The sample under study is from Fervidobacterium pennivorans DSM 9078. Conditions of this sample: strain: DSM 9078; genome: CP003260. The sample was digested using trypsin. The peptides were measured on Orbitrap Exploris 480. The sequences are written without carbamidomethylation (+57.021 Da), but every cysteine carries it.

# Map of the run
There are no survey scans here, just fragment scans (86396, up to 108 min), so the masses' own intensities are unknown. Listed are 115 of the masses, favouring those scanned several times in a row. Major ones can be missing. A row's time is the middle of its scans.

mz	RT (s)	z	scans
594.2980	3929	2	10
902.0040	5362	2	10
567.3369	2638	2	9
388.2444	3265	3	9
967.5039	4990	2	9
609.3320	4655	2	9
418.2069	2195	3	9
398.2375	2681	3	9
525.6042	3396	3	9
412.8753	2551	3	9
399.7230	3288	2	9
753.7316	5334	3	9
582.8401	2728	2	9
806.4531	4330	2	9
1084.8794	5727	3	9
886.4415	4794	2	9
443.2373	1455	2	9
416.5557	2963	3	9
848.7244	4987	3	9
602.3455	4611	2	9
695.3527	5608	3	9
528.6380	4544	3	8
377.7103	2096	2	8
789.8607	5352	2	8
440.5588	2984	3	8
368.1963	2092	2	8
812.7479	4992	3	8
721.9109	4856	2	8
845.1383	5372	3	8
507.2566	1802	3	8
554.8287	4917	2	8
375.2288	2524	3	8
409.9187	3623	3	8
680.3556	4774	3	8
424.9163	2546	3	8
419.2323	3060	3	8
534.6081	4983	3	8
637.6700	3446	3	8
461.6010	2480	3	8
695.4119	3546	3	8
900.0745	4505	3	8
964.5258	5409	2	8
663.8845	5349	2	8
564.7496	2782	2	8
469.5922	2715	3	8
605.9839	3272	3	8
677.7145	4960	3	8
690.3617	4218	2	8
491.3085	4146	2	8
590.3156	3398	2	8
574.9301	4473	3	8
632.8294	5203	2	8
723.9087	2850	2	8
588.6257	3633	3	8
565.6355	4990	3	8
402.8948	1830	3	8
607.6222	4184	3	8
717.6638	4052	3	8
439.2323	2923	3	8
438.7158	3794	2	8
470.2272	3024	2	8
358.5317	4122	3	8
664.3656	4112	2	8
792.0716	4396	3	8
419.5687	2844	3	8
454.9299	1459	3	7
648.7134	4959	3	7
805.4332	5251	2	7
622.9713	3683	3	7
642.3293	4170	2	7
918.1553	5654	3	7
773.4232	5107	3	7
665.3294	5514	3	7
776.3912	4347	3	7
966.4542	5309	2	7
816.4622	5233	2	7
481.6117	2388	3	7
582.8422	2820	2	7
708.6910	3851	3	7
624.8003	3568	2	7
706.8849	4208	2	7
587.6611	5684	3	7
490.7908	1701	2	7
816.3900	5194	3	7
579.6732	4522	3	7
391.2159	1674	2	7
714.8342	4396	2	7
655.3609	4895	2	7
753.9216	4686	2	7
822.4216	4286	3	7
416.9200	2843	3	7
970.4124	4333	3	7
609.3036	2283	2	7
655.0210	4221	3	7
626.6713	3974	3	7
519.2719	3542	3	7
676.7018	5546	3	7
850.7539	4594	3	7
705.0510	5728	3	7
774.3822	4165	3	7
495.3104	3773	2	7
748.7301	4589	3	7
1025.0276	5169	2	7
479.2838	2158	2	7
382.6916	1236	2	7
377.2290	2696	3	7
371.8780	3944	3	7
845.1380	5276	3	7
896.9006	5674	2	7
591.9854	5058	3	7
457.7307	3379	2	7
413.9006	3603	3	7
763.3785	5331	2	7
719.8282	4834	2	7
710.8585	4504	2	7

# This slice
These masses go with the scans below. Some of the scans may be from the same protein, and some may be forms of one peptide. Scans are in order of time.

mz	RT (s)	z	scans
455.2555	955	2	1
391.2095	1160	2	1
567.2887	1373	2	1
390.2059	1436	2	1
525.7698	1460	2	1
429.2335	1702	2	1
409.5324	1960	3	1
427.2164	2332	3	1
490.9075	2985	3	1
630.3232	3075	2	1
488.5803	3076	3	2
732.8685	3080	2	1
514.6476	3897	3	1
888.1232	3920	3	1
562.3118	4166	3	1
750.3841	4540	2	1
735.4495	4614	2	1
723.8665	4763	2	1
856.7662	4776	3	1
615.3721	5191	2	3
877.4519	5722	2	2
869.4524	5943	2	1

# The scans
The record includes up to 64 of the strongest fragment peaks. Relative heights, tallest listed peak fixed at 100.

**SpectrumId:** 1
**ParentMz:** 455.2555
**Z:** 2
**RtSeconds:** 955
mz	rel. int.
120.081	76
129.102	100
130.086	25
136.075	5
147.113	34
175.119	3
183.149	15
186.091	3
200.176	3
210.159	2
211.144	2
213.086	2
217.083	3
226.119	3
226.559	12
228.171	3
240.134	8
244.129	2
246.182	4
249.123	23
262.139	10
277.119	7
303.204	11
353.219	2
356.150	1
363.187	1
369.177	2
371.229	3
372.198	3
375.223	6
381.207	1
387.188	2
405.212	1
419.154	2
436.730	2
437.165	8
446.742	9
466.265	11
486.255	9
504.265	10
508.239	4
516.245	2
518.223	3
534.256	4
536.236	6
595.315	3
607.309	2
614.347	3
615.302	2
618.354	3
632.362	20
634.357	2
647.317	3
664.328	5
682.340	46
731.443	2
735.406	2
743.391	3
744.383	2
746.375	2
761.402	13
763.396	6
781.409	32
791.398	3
Leading candidate: KVSEYGVK
Assignment confidence: 99%
From: Uridylate kinase (pyrH, H9UCA6)
Peaks accounted for: {"y1": 147.113, "y2": 246.182, "y3": 303.204, "y4": 466.265, "y5": 595.315, "y6": 682.340, "y7": 781.409, "b2": 228.171, "b5": 607.309, "b6": 664.328, "b7": 763.396, "y1-18": 129.102, "y1-17": 130.086, "b2-18": 210.159, "b2-17": 211.144, "b7-17": 746.375, "a2": 200.176, "a7": 735.406, "p-17^2": 446.742, "internal-SEYG": 437.165, "immonium Y": 136.075}

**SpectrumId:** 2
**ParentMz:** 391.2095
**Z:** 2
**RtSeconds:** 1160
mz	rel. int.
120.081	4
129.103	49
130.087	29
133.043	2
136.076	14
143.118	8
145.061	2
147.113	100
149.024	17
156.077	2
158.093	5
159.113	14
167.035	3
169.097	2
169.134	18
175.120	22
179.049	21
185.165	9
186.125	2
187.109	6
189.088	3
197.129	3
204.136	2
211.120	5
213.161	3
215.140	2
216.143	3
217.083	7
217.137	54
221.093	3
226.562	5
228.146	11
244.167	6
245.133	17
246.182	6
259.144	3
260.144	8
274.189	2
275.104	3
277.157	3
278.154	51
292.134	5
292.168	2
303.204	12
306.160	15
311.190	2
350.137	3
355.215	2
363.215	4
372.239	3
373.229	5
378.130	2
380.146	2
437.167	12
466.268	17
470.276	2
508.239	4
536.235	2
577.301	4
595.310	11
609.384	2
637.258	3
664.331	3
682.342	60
Against scan 1, the neutral mass is about 128.09 Da lighter. Shared peaks include scan 1's y1, y2, y3, y4, y5 and y6. Moved by the same mass: scan 1's b6 to 536.235 (b5 here).
Leading candidate: VSEYGVK
Assignment confidence: 99%
From: Uridylate kinase (pyrH, H9UCA6)
Peaks accounted for: {"y1": 147.113, "y2": 246.182, "y3": 303.204, "y4": 466.268, "y5": 595.310, "y6": 682.342, "b2": 187.109, "b5": 536.235, "y1-18": 129.103, "y1-17": 130.087, "y5-18": 577.301, "y6-18": 664.331, "b2-18": 169.097, "a2": 159.113, "a5": 508.239, "internal-EYG": 350.137, "internal-SEY": 380.146, "internal-SEYG": 437.167, "immonium Y": 136.076}

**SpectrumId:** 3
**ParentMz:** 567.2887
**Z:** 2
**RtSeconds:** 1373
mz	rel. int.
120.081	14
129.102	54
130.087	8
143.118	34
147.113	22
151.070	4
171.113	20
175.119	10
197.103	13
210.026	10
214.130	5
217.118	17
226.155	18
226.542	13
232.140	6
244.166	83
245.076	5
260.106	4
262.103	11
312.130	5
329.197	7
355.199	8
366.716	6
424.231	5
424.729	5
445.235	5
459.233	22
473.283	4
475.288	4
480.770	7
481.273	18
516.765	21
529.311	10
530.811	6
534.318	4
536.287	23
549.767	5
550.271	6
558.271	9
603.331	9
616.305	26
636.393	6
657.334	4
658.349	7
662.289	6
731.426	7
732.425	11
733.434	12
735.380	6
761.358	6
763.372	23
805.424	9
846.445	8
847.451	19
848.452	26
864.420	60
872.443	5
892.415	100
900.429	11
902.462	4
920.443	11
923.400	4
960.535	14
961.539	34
Leading candidate: GRDFEGVRPT
Assignment confidence: 90%
From: Uridylate kinase (pyrH, H9UCA6)
Peaks accounted for: {"y2": 217.118, "y5": 529.311, "y6": 658.349, "y7": 805.424, "y8": 920.443, "b2": 214.130, "b6": 662.289, "b7": 761.358, "b8^2": 459.233, "b2-17": 197.103, "b3-17": 312.130, "b8-17": 900.429, "immonium F": 120.081}

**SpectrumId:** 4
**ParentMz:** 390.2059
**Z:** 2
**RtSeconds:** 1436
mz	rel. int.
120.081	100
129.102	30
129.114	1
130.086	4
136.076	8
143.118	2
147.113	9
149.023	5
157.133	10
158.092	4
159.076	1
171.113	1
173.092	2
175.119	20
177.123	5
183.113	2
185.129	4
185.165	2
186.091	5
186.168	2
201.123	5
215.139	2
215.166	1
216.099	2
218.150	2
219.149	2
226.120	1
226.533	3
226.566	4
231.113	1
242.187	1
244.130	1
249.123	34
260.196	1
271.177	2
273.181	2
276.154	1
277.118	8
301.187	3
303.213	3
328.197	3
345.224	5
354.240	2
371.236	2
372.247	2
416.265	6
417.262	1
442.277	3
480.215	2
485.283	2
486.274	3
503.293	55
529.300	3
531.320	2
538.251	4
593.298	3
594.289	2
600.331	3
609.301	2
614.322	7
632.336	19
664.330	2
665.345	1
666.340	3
Leading candidate: FESAGIR
Assignment confidence: 90%
From: Uridylate kinase (pyrH, H9UCA6)
Peaks accounted for: {"y1": 175.119, "y3": 345.224, "y4": 416.265, "y5": 503.293, "y6": 632.336, "b2": 277.118, "y1-17": 158.092, "y2-17": 271.177, "y3-17": 328.197, "y5-18": 485.283, "y6-18": 614.322, "a2": 249.123, "internal-GI-28": 143.118, "internal-SA": 159.076, "internal-GI": 171.113, "internal-SAG": 216.099, "immonium F": 120.081, "immonium R": 129.114}

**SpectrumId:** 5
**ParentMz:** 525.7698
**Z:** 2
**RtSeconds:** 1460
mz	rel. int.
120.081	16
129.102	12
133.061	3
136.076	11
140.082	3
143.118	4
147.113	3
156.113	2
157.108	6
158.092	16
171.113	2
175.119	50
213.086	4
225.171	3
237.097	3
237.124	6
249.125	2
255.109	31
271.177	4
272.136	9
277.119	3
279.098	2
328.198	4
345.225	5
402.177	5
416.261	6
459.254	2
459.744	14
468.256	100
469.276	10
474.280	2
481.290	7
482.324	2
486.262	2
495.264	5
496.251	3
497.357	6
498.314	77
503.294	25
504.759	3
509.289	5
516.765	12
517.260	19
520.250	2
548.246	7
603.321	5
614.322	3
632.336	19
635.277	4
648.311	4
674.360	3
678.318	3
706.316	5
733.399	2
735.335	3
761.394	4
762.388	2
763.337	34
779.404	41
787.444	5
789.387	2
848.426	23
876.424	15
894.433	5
Relative to scan 4, this peptide measures about 271.13 Da heavier. The peaks in common include that scan's y1, y3, y4, y5 and y6. Moved by the same mass: that scan's b2 to 548.246 (b4 here).
Leading candidate: DRFESAGIR
Assignment confidence: 99%
From: Uridylate kinase (pyrH, H9UCA6)
Peaks accounted for: {"y1": 175.119, "y3": 345.225, "y4": 416.261, "y5": 503.294, "y6": 632.336, "y7": 779.404, "y8^2": 468.256, "b2": 272.136, "b4": 548.246, "b5": 635.277, "b6": 706.316, "b7": 763.337, "b8": 876.424, "y1-18": 157.108, "y1-17": 158.092, "y2-17": 271.177, "y3-17": 328.198, "y5-17": 486.262, "y6-18": 614.322, "y7-18": 761.394, "y8-18^2": 459.254, "y8-17^2": 459.744, "b2-17": 255.109, "b3-17": 402.177, "a4": 520.250, "a6": 678.318, "a8": 848.426, "p-18^2": 516.765, "p-17^2": 517.260, "internal-GI-28": 143.118, "internal-GI": 171.113, "internal-FE-28": 249.125, "internal-FE": 277.119, "immonium F": 120.081}

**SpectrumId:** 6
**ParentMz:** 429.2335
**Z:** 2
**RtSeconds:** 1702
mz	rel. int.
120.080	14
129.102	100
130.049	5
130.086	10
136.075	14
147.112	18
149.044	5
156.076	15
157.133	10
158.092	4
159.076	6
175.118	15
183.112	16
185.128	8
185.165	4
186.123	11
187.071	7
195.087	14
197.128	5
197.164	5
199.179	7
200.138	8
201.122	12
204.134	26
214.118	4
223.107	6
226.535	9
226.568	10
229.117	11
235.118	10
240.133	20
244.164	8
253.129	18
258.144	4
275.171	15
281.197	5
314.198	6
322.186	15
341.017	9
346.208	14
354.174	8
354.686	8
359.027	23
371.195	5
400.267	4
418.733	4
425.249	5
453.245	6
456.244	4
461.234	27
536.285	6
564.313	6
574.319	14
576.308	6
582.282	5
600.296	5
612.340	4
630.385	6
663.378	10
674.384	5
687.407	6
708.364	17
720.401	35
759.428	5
Leading candidate: HGVIEFR
Assignment confidence: 99%
From: tRNA-dihydrouridine synthase (Ferpe_0166, H9U9X4)
Peaks accounted for: {"y1": 175.118, "y2": 322.186, "y4": 564.313, "y5": 663.378, "y6": 720.401, "b2": 195.087, "b5": 536.285, "y1-17": 158.092, "immonium F": 120.080}
Likely co-fragmented peptide: EKNVEIIDAAGK (3+), giving y1 147.112, y2 204.134, b2 258.144, y3 275.171, y4 346.208, y5 461.234, y6 574.319, b5 600.296

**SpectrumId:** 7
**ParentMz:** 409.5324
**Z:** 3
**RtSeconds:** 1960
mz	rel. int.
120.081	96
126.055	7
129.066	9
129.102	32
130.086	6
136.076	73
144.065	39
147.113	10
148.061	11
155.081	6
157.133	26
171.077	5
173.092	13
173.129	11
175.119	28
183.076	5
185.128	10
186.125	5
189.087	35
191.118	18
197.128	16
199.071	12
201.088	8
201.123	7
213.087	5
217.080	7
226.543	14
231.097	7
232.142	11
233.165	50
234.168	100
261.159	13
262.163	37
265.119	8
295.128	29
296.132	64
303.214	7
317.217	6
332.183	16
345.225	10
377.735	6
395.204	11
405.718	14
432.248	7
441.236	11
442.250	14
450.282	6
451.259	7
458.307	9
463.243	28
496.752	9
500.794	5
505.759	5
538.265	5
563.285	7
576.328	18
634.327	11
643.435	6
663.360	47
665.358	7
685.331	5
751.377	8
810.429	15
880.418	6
Leading candidate: DTEAFSICKR
Assignment confidence: 99%
From: Uridylate kinase (pyrH, H9UCA6)
Peaks accounted for: {"y1": 175.119, "y2": 303.214, "y3": 463.243, "y4": 576.328, "y5": 663.360, "y5^2": 332.183, "y6": 810.429, "y6^2": 405.718, "y7^2": 441.236, "y8^2": 505.759, "b2": 217.080, "y8-18^2": 496.752, "b2-18": 199.071, "a2": 189.087, "immonium F": 120.081}

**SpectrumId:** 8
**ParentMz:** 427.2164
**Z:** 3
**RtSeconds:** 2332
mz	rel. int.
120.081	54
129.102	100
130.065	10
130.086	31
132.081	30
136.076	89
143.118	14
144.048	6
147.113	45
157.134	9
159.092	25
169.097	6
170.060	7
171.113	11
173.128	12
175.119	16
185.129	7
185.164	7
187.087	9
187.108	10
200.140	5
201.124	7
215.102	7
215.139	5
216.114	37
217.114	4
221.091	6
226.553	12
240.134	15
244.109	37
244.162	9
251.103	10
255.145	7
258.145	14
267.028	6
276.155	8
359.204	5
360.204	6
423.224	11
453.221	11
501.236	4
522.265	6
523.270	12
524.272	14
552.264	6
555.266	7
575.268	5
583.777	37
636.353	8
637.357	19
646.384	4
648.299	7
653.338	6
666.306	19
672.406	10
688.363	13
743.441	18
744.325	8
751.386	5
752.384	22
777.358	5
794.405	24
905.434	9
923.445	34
Leading candidate: IGWEKNEFEK
Assignment confidence: 99%
From: tRNA-dihydrouridine synthase (Ferpe_0166, H9U9X4)
Peaks accounted for: {"y1": 147.113, "y2": 276.155, "y3": 423.224, "y4": 552.264, "y5": 666.306, "y6": 794.405, "y7": 923.445, "y8^2": 555.266, "y9^2": 583.777, "b2": 171.113, "y1-18": 129.102, "y1-17": 130.086, "y2-18": 258.145, "y5-18": 648.299, "y7-18": 905.434, "y7-18^2": 453.221, "y9-17^2": 575.268, "a2": 143.118, "immonium F": 120.081, "immonium W": 159.092}

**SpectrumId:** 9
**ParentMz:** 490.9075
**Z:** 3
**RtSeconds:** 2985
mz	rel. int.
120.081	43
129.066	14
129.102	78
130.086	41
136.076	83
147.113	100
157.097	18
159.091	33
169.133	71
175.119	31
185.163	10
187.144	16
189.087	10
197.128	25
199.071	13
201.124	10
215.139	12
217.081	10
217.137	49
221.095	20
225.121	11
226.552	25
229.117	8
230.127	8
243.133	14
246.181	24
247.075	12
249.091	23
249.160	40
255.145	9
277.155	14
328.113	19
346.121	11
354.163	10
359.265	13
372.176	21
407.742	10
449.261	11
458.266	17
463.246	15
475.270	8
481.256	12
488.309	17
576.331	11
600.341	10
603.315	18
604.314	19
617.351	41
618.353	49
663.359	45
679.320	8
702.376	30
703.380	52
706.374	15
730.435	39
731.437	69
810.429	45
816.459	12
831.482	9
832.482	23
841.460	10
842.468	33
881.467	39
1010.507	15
Relative to scan 7, this peptide measures about 244.13 Da heavier. The peaks in common include that scan's y1, y3, y4, y5 and y6.
Leading candidate: IMDTEAFSICKR
Assignment confidence: 99%
From: Uridylate kinase (pyrH, H9UCA6)
Peaks accounted for: {"y1": 175.119, "y3": 463.246, "y4": 576.331, "y5": 663.359, "y6": 810.429, "y7": 881.467, "y8": 1010.507, "y11^2": 679.320, "a2": 217.137, "immonium F": 120.081}
Likely co-fragmented peptide: M(+15.99)TLEELVK (2+), giving y1 147.113, y2 246.181, b2 249.091, y3 359.265, y4 488.309, y5 617.351, y6 730.435, y7 831.482

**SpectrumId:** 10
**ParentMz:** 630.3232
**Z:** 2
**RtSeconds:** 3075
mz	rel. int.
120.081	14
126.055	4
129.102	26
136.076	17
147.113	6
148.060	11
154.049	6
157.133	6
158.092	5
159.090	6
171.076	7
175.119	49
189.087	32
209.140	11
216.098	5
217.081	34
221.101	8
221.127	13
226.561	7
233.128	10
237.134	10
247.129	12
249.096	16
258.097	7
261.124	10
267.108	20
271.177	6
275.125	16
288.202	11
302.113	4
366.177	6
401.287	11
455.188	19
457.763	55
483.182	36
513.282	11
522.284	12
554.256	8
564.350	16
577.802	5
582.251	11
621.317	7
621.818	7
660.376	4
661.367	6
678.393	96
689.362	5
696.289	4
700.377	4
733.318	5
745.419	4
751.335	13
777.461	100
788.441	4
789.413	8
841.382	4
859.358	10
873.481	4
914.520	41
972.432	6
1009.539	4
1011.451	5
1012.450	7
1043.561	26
Leading candidate: SEEHVNYLIR
Assignment confidence: 99%
From: Uridylate kinase (pyrH, H9UCA6)
Peaks accounted for: {"y1": 175.119, "y2": 288.202, "y3": 401.287, "y4": 564.350, "y5": 678.393, "y6": 777.461, "y7": 914.520, "y7^2": 457.763, "y8": 1043.561, "y8^2": 522.284, "b2": 217.081, "b4": 483.182, "b5": 582.251, "b6": 696.289, "b7": 859.358, "b8": 972.432, "y1-17": 158.092, "y2-17": 271.177, "y5-17": 661.367, "y8-18^2": 513.282, "y9-18^2": 577.802, "a2": 189.087, "a4": 455.188, "a5": 554.256, "p-18^2": 621.317, "internal-HV-28": 209.140, "internal-HV": 237.134, "internal-EH-18": 249.096, "internal-EH": 267.108, "internal-EHV": 366.177, "immonium Y": 136.076, "p-18^2 isotope": 621.818}

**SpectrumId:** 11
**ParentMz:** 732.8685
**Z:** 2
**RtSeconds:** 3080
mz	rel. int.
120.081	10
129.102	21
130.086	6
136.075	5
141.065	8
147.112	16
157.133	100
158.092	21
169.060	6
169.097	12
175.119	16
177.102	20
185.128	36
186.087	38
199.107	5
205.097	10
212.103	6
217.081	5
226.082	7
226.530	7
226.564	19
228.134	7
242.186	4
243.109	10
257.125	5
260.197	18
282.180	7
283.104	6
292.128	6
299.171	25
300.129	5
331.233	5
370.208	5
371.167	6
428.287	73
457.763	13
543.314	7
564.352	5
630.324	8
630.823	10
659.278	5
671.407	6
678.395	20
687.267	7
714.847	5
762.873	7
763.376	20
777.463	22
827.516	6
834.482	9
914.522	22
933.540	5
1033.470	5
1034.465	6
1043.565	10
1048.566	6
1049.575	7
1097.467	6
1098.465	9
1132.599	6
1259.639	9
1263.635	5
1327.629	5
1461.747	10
Leading candidate: GFSEEHVNYLIR as its M+1 isotope
Assignment confidence: 99%
From: Uridylate kinase (pyrH, H9UCA6)
Peaks accounted for: {"y1": 175.119, "y4": 564.352, "y5": 678.395, "y6": 777.463, "y7": 914.522, "y7^2": 457.763, "y8": 1043.565, "y10": 1259.639, "y10^2": 630.324, "b2": 205.097, "b3": 292.128, "b6": 687.267, "y1-17": 158.092, "a2": 177.102, "a6": 659.278, "immonium F": 120.081, "immonium Y": 136.075, "y10^2 isotope": 630.823}

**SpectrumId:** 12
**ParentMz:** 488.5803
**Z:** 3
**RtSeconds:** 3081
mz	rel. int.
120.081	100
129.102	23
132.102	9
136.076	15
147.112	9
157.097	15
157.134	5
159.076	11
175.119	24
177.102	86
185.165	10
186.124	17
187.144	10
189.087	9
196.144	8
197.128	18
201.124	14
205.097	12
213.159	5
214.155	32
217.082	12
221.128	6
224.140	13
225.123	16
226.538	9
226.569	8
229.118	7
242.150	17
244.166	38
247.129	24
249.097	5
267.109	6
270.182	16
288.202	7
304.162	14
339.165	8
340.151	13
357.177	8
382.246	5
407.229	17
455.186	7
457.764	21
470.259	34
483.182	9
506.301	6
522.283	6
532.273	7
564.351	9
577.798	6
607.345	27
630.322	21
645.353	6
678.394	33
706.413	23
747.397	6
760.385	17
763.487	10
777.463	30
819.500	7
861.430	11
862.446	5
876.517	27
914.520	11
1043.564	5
Against scan 10, this peptide measures about 204.09 Da heavier. Shared peaks include that scan's y2, y4, y5, y6, y7, y7^2, y8 and y8^2.
Leading candidate: GFSEEHVNYLIR
Assignment confidence: 99%
From: Uridylate kinase (pyrH, H9UCA6)
Peaks accounted for: {"y1": 175.119, "y2": 288.202, "y4": 564.351, "y5": 678.394, "y6": 777.463, "y7": 914.520, "y7^2": 457.764, "y8": 1043.564, "y8^2": 522.283, "y10^2": 630.322, "b2": 205.097, "y9-18^2": 577.798, "a2": 177.102, "internal-SEEH": 483.182, "immonium F": 120.081, "immonium Y": 136.076}
Likely co-fragmented peptide: VGLVTVYPK (2+), giving y1 147.112, b2 157.097, y2 244.166, b3 270.182, y3 407.229, y4 506.301, y5 607.345, y6 706.413, y7 819.500, y8 876.517

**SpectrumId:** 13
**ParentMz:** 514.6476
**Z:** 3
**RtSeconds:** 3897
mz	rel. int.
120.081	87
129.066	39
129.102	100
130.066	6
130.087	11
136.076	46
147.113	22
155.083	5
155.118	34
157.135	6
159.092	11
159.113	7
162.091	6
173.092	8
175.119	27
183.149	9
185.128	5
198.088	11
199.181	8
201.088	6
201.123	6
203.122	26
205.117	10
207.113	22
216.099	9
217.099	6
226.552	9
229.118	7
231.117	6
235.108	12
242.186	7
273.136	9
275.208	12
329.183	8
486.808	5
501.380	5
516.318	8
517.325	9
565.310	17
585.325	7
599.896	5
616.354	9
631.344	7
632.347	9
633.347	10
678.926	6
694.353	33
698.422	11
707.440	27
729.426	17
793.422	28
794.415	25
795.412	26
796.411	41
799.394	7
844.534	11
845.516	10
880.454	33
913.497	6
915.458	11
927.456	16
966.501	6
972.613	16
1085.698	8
Leading candidate: GAGSALLKDIDLLKK
Assignment confidence: 99%
From: tRNA-dihydrouridine synthase (Ferpe_0166, H9U9X4)
Peaks accounted for: {"y1": 147.113, "y2": 275.208, "y4": 501.380, "y8": 972.613, "y8^2": 486.808, "y9": 1085.698, "y10^2": 599.896, "y12^2": 678.926, "y13^2": 707.440, "b2": 129.066, "b8": 698.422, "y1-18": 129.102, "y1-17": 130.087, "internal-AGS-18": 198.088, "internal-AGS": 216.099, "internal-GSAL": 329.183}

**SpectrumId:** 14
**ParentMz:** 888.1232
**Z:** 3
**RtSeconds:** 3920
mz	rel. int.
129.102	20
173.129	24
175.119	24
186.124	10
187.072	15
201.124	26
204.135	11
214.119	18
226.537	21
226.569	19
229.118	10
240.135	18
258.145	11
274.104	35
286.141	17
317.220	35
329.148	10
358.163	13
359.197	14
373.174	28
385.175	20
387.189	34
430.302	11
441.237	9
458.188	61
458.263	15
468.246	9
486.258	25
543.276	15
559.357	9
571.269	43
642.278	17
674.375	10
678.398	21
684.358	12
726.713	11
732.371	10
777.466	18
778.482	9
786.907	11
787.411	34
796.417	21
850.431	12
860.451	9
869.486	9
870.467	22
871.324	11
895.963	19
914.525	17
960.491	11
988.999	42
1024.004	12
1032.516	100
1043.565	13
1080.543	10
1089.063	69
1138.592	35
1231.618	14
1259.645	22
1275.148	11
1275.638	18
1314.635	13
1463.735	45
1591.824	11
Relative to scan 12, this peptide measures about 1198.63 Da heavier. The peaks in common include that scan's y1, y5, y6, y7 and y8.
Leading candidate: LSGEVLSGEAQKGFSEEHVNYLIR
Assignment confidence: 99%
From: Uridylate kinase (pyrH, H9UCA6)
Peaks accounted for: {"y1": 175.119, "y5": 678.398, "y6": 777.466, "y7": 914.525, "y8": 1043.565, "y10": 1259.645, "y12": 1463.735, "y12^2": 732.371, "y13": 1591.824, "y13^2": 796.417, "y14^2": 860.451, "y15^2": 895.963, "y16^2": 960.491, "y17^2": 988.999, "y18^2": 1032.516, "y19^2": 1089.063, "y20^2": 1138.592, "y22^2": 1231.618, "y23^2": 1275.148, "y23^3": 850.431, "b2": 201.124, "b3": 258.145, "b4": 387.189, "b5": 486.258, "y13-18^2": 787.411, "y18-17^2": 1024.004, "y19-17^2": 1080.543, "b3-18": 240.135, "b5-18": 468.246, "a2": 173.129, "a4": 359.197, "a5": 458.263, "internal-KG": 186.124, "internal-GE": 187.072, "internal-VN": 214.119, "internal-EV": 229.118, "internal-SGE": 274.104, "internal-GEV": 286.141, "internal-EAQ": 329.148, "internal-SGEV": 373.174}

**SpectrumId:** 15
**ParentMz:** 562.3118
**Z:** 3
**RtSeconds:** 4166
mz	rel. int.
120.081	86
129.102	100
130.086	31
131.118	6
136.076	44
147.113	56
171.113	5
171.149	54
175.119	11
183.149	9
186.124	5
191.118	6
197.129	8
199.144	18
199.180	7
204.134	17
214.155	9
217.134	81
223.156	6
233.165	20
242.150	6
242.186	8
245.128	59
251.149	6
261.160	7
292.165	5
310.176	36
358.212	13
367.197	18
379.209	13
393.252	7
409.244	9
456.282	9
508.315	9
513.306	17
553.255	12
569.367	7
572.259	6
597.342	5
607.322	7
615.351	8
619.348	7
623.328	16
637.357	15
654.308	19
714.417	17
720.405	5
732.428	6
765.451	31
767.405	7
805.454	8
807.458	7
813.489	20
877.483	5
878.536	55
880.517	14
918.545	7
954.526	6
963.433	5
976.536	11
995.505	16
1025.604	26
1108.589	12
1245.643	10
Leading candidate: VVLQHIDLLTGEYGK
Assignment confidence: 99%
From: tRNA-dihydrouridine synthase (Ferpe_0166, H9U9X4)
Peaks accounted for: {"y1": 147.113, "y2": 204.134, "y3": 367.197, "y6": 654.308, "y9": 995.505, "y10": 1108.589, "y11": 1245.643, "y11^2": 623.328, "b2": 199.144, "b7": 805.454, "b8": 918.545, "y1-18": 129.102, "y1-17": 130.086, "y2-18": 186.124, "a2": 171.149, "internal-LQH": 379.209, "immonium Y": 136.076}

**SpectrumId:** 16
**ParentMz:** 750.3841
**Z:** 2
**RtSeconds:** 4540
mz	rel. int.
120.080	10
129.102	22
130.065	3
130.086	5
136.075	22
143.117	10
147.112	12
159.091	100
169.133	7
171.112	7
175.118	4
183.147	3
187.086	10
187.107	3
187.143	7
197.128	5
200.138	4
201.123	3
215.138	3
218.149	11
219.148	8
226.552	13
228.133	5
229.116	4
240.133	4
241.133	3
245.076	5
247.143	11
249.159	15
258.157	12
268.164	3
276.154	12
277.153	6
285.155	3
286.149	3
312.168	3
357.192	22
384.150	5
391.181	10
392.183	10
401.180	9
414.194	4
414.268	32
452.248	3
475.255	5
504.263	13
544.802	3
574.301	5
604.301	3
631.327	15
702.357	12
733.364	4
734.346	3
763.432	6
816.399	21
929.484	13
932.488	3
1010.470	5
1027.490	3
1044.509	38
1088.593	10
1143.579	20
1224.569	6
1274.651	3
Leading candidate: GLWVDLNAGCPVAK
Assignment confidence: 99%
From: tRNA-dihydrouridine synthase (Ferpe_0166, H9U9X4)
Peaks accounted for: {"y1": 147.112, "y2": 218.149, "y4": 414.268, "y5": 574.301, "y7": 702.357, "y8": 816.399, "y9": 929.484, "y10": 1044.509, "y11": 1143.579, "b2": 171.112, "b3": 357.192, "y1-18": 129.102, "y1-17": 130.086, "y2-18": 200.138, "y2-17": 201.123, "y10-17": 1027.490, "a2": 143.117, "internal-PV-28": 169.133, "internal-PV": 197.128, "internal-LN": 228.133, "internal-DL": 229.116, "internal-PVA": 268.164, "internal-WVD": 401.180, "internal-DLNA": 414.194, "immonium W": 159.091}

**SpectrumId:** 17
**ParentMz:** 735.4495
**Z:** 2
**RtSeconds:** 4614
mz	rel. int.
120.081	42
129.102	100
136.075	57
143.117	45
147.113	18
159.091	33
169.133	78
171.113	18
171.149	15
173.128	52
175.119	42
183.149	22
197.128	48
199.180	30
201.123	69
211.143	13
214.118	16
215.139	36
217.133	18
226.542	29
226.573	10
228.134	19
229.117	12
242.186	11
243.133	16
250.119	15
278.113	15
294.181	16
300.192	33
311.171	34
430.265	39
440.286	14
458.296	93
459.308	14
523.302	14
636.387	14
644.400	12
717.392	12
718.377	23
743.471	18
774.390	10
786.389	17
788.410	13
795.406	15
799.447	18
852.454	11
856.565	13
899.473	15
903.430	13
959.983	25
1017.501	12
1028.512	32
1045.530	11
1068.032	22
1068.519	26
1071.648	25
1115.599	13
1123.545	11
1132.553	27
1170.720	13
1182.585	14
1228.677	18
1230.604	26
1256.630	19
Leading candidate: TVVVSQIVTLPSVK
Assignment confidence: 99%
From: Uridylate kinase (pyrH, H9UCA6)
Peaks accounted for: {"y1": 147.113, "y4": 430.265, "y6": 644.400, "y7": 743.471, "y8": 856.565, "y10": 1071.648, "y11": 1170.720, "b2": 201.123, "b3": 300.192, "y1-18": 129.102, "a2": 173.128}

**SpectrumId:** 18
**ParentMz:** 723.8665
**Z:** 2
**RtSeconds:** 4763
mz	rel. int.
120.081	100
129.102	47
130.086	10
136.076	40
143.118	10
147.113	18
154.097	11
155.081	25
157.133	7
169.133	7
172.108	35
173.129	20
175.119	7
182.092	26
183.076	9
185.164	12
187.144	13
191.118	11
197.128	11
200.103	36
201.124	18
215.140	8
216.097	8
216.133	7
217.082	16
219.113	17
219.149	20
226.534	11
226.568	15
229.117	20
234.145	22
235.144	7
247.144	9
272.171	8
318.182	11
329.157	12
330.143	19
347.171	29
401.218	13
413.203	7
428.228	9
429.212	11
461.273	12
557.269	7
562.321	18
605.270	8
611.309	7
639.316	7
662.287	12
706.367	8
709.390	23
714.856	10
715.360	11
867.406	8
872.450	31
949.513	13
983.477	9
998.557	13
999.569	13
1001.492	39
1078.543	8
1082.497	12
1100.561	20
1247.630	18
Leading candidate: QAFVEYFTNISK
Assignment confidence: 99%
From: tRNA-dihydrouridine synthase (Ferpe_0166, H9U9X4)
Peaks accounted for: {"y1": 147.113, "y2": 234.145, "y4": 461.273, "y5": 562.321, "y6": 709.390, "y7": 872.450, "y8": 1001.492, "y9": 1100.561, "y10": 1247.630, "b2": 200.103, "b3": 347.171, "y1-18": 129.102, "y1-17": 130.086, "y2-18": 216.133, "y8-18": 983.477, "b2-18": 182.092, "b2-17": 183.076, "b3-18": 329.157, "b3-17": 330.143, "b4-18": 428.228, "b4-17": 429.212, "b5-18": 557.269, "b7-18": 867.406, "b9-18": 1082.497, "a2": 172.108, "p-18^2": 714.856, "p-17^2": 715.360, "internal-IS-28": 173.129, "internal-AF-28": 191.118, "internal-IS": 201.124, "internal-TN": 216.097, "internal-AF": 219.113, "internal-FV-28": 219.149, "internal-VE": 229.117, "internal-FV": 247.144, "internal-AFV": 318.182, "immonium F": 120.081, "immonium Y": 136.076}

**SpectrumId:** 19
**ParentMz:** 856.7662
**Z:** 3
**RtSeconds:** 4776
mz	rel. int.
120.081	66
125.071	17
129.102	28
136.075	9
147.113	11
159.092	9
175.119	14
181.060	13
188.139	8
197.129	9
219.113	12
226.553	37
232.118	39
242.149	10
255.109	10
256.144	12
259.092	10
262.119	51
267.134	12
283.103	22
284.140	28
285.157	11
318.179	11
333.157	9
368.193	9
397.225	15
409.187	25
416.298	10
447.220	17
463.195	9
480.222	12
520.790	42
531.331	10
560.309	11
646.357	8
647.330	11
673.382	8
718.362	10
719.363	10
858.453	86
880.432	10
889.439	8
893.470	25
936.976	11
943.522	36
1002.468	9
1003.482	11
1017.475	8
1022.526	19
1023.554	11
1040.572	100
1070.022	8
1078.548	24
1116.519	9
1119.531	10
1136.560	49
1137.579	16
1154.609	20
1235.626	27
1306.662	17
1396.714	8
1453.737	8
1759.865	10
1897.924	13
Leading candidate: GAIGNPWIFSENQNPPSIDDKLR
Assignment confidence: 99%
From: tRNA-dihydrouridine synthase (Ferpe_0166, H9U9X4)
Peaks accounted for: {"y1": 175.119, "y3": 416.298, "y4": 531.331, "y5": 646.357, "y8": 943.522, "y9": 1040.572, "y9^2": 520.790, "y10": 1154.609, "y12": 1396.714, "y15": 1759.865, "y15^2": 880.432, "y16^2": 936.976, "y18^2": 1078.548, "b3": 242.149, "y9-17": 1023.554, "y10-17": 1137.579, "y18-17^2": 1070.022, "internal-IGN": 285.157, "internal-PWI": 397.225, "immonium F": 120.081, "immonium W": 159.092}

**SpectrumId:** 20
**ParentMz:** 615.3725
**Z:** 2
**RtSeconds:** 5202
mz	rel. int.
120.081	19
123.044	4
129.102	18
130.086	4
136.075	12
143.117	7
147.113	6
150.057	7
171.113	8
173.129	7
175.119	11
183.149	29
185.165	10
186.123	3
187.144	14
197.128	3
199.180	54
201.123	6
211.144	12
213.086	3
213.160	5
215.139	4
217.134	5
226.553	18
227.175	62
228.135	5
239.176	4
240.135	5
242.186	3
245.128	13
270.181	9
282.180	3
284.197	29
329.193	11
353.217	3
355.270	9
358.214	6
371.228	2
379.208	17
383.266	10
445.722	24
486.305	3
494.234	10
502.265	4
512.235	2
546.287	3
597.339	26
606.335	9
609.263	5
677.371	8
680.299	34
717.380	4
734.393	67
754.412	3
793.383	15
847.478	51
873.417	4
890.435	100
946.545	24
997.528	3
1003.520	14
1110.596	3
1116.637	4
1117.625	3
Leading candidate: LGIVIGAGNLFR
Assignment confidence: 99%
From: Uridylate kinase (pyrH, H9UCA6)
Peaks accounted for: {"y1": 175.119, "y5": 606.335, "y6": 677.371, "y7": 734.393, "y8": 847.478, "y9": 946.545, "b2": 171.113, "b3": 284.197, "b4": 383.266, "a2": 143.117, "a4": 355.270, "internal-GIV": 270.181, "immonium F": 120.081}
Likely co-fragmented peptide: LIIPIADDFGR (2+), giving b2 227.175, y3 379.208, y4 494.234, y5 609.263, y6 680.299, y7 793.383, y8 890.435, y9 1003.520

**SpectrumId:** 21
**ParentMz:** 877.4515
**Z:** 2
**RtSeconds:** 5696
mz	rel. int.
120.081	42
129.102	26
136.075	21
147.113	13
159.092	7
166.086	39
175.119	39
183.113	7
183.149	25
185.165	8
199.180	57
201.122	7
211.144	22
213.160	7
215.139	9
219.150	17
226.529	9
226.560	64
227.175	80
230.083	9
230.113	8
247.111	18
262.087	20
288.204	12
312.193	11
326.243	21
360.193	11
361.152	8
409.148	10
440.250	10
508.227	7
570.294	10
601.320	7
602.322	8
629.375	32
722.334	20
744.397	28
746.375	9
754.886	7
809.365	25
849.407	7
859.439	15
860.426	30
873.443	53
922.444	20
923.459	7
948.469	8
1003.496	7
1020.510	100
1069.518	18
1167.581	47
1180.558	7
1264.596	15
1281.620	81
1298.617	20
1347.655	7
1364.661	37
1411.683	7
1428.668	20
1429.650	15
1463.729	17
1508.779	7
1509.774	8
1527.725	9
Leading candidate: ILVM(+15.99)NFFEDNNLLR
Assignment confidence: 99%
From: Uridylate kinase (pyrH, H9UCA6)
Peaks accounted for: {"y1": 175.119, "y2": 288.204, "y5": 629.375, "y6": 744.397, "y7": 873.443, "y8": 1020.510, "y9": 1167.581, "y10": 1281.620, "y11": 1428.668, "y12": 1527.725, "b2": 227.175, "b3": 326.243, "y10-17": 1264.596, "y11-64": 1364.661, "y12-64": 1463.729, "b5-17": 570.294, "a2": 199.180, "internal-LV-28": 185.165, "internal-LV": 213.160, "internal-VM(+15.99)": 247.111, "internal-M(+15.99)N": 262.087, "internal-LVM(+15.99)": 360.193, "internal-VM(+15.99)N": 361.152, "immonium F": 120.081}
Likely co-fragmented peptide: FVPLTQFLSPDEYAK (2+), giving y1 147.113, y6 722.334, y7 809.365, y9 1069.518, y11 1298.617

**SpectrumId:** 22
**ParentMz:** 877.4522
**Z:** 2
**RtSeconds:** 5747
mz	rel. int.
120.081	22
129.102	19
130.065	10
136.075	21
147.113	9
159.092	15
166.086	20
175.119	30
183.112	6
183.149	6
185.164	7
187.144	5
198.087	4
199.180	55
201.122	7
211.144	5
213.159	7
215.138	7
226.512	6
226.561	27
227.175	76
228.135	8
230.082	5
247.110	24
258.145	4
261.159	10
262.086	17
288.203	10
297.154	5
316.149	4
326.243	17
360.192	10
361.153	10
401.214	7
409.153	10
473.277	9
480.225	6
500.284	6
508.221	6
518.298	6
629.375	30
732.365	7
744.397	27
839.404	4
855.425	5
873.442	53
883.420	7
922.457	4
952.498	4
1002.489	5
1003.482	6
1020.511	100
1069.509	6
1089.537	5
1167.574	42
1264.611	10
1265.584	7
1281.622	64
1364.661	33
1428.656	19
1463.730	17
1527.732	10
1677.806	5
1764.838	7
Same precursor as scan 21. The peaks in common include scan 21's y5, y6, y7, y8, y9, y10, y11 and y12.
Leading candidate: ILVM(+15.99)NFFEDNNLLR
Assignment confidence: 99%
From: Uridylate kinase (pyrH, H9UCA6)
Peaks accounted for: {"y1": 175.119, "y2": 288.203, "y5": 629.375, "y6": 744.397, "y7": 873.442, "y8": 1020.511, "y9": 1167.574, "y10": 1281.622, "y11": 1428.656, "y12": 1527.732, "b2": 227.175, "b3": 326.243, "b4": 473.277, "y7-18": 855.425, "y8-17": 1003.482, "y11-64": 1364.661, "y12-64": 1463.730, "a2": 199.180, "internal-LV-28": 185.164, "internal-LV": 213.159, "internal-NL": 228.135, "internal-VM(+15.99)": 247.110, "internal-M(+15.99)N": 262.086, "internal-LVM(+15.99)": 360.192, "internal-VM(+15.99)N": 361.153, "internal-M(+15.99)NF": 409.153, "internal-VM(+15.99)NF": 508.221, "immonium F": 120.081}

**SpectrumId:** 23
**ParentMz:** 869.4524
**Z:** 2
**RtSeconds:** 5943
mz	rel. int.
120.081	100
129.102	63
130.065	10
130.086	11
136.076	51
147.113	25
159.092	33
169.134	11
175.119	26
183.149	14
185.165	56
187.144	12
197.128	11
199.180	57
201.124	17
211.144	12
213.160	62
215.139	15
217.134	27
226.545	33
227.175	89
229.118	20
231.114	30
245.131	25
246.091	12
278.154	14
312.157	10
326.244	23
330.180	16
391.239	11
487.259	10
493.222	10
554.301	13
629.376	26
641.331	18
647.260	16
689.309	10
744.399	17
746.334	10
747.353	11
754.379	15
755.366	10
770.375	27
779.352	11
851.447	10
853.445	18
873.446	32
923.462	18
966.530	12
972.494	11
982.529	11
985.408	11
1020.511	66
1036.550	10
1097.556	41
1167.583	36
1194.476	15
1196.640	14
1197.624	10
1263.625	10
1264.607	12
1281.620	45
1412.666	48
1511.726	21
Relative to scan 21, the neutral mass is about 16.00 Da lighter. Shared peaks include scan 21's b3, y1, y5, y6, y7, y8, y9 and y10. Shifted by that mass: scan 21's y11 to 1412.666, y12 to 1511.726.
Leading candidate: ILVMNFFEDNNLLR
Assignment confidence: 99%
From: Uridylate kinase (pyrH, H9UCA6)
Peaks accounted for: {"y1": 175.119, "y5": 629.376, "y6": 744.399, "y7": 873.446, "y8": 1020.511, "y9": 1167.583, "y10": 1281.620, "y11": 1412.666, "y12": 1511.726, "b2": 227.175, "b3": 326.244, "y10-17": 1264.607, "b5-17": 554.301, "a2": 199.180, "internal-LV-28": 185.165, "internal-LV": 213.160, "internal-VM": 231.114, "internal-MN": 246.091, "immonium F": 120.081}

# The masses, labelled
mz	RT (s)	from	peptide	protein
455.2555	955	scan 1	KVSEYGVK	pyrH
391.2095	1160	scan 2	VSEYGVK	pyrH
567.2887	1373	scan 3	GRDFEGVRPT	pyrH
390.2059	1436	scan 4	FESAGIR	pyrH
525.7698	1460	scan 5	DRFESAGIR	pyrH
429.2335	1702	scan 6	HGVIEFR	tRNA-dihydrouridine synthase (H9U9X4)
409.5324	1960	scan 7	DTEAFSICKR	pyrH
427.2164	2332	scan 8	IGWEKNEFEK	tRNA-dihydrouridine synthase (H9U9X4)
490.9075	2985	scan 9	IMDTEAFSICKR	pyrH
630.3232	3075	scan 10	SEEHVNYLIR	pyrH
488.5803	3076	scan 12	GFSEEHVNYLIR	pyrH
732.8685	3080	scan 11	GFSEEHVNYLIR as its M+1 isotope	pyrH
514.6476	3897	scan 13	GAGSALLKDIDLLKK	tRNA-dihydrouridine synthase (H9U9X4)
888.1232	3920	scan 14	LSGEVLSGEAQKGFSEEHVNYLIR	pyrH
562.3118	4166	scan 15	VVLQHIDLLTGEYGK	tRNA-dihydrouridine synthase (H9U9X4)
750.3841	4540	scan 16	GLWVDLNAGCPVAK	tRNA-dihydrouridine synthase (H9U9X4)
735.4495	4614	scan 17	TVVVSQIVTLPSVK	pyrH
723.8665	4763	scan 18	QAFVEYFTNISK	tRNA-dihydrouridine synthase (H9U9X4)
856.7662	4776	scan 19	GAIGNPWIFSENQNPPSIDDKLR	tRNA-dihydrouridine synthase (H9U9X4)
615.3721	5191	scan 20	LGIVIGAGNLFR	pyrH
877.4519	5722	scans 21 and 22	ILVM(+15.99)NFFEDNNLLR	pyrH
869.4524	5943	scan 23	ILVMNFFEDNNLLR	pyrH

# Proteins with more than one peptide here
- Scans 1, 2, 3, 4, 5, 7, 9, 10, 11, 12, 14, 17, 20, 21, 22 and 23: 13 peptides of Uridylate kinase (pyrH, H9UCA6). These scans cover residues 9-32, 36-65, 84-106, 190-201 and 206-219 of its 234 residues.
- Scans 6, 8, 13, 15, 16, 18 and 19: 7 peptides of tRNA-dihydrouridine synthase (Ferpe_0166, H9U9X4). These scans cover residues 90-103, 108-122, 140-149, 218-262 and 293-304 of its 308 residues.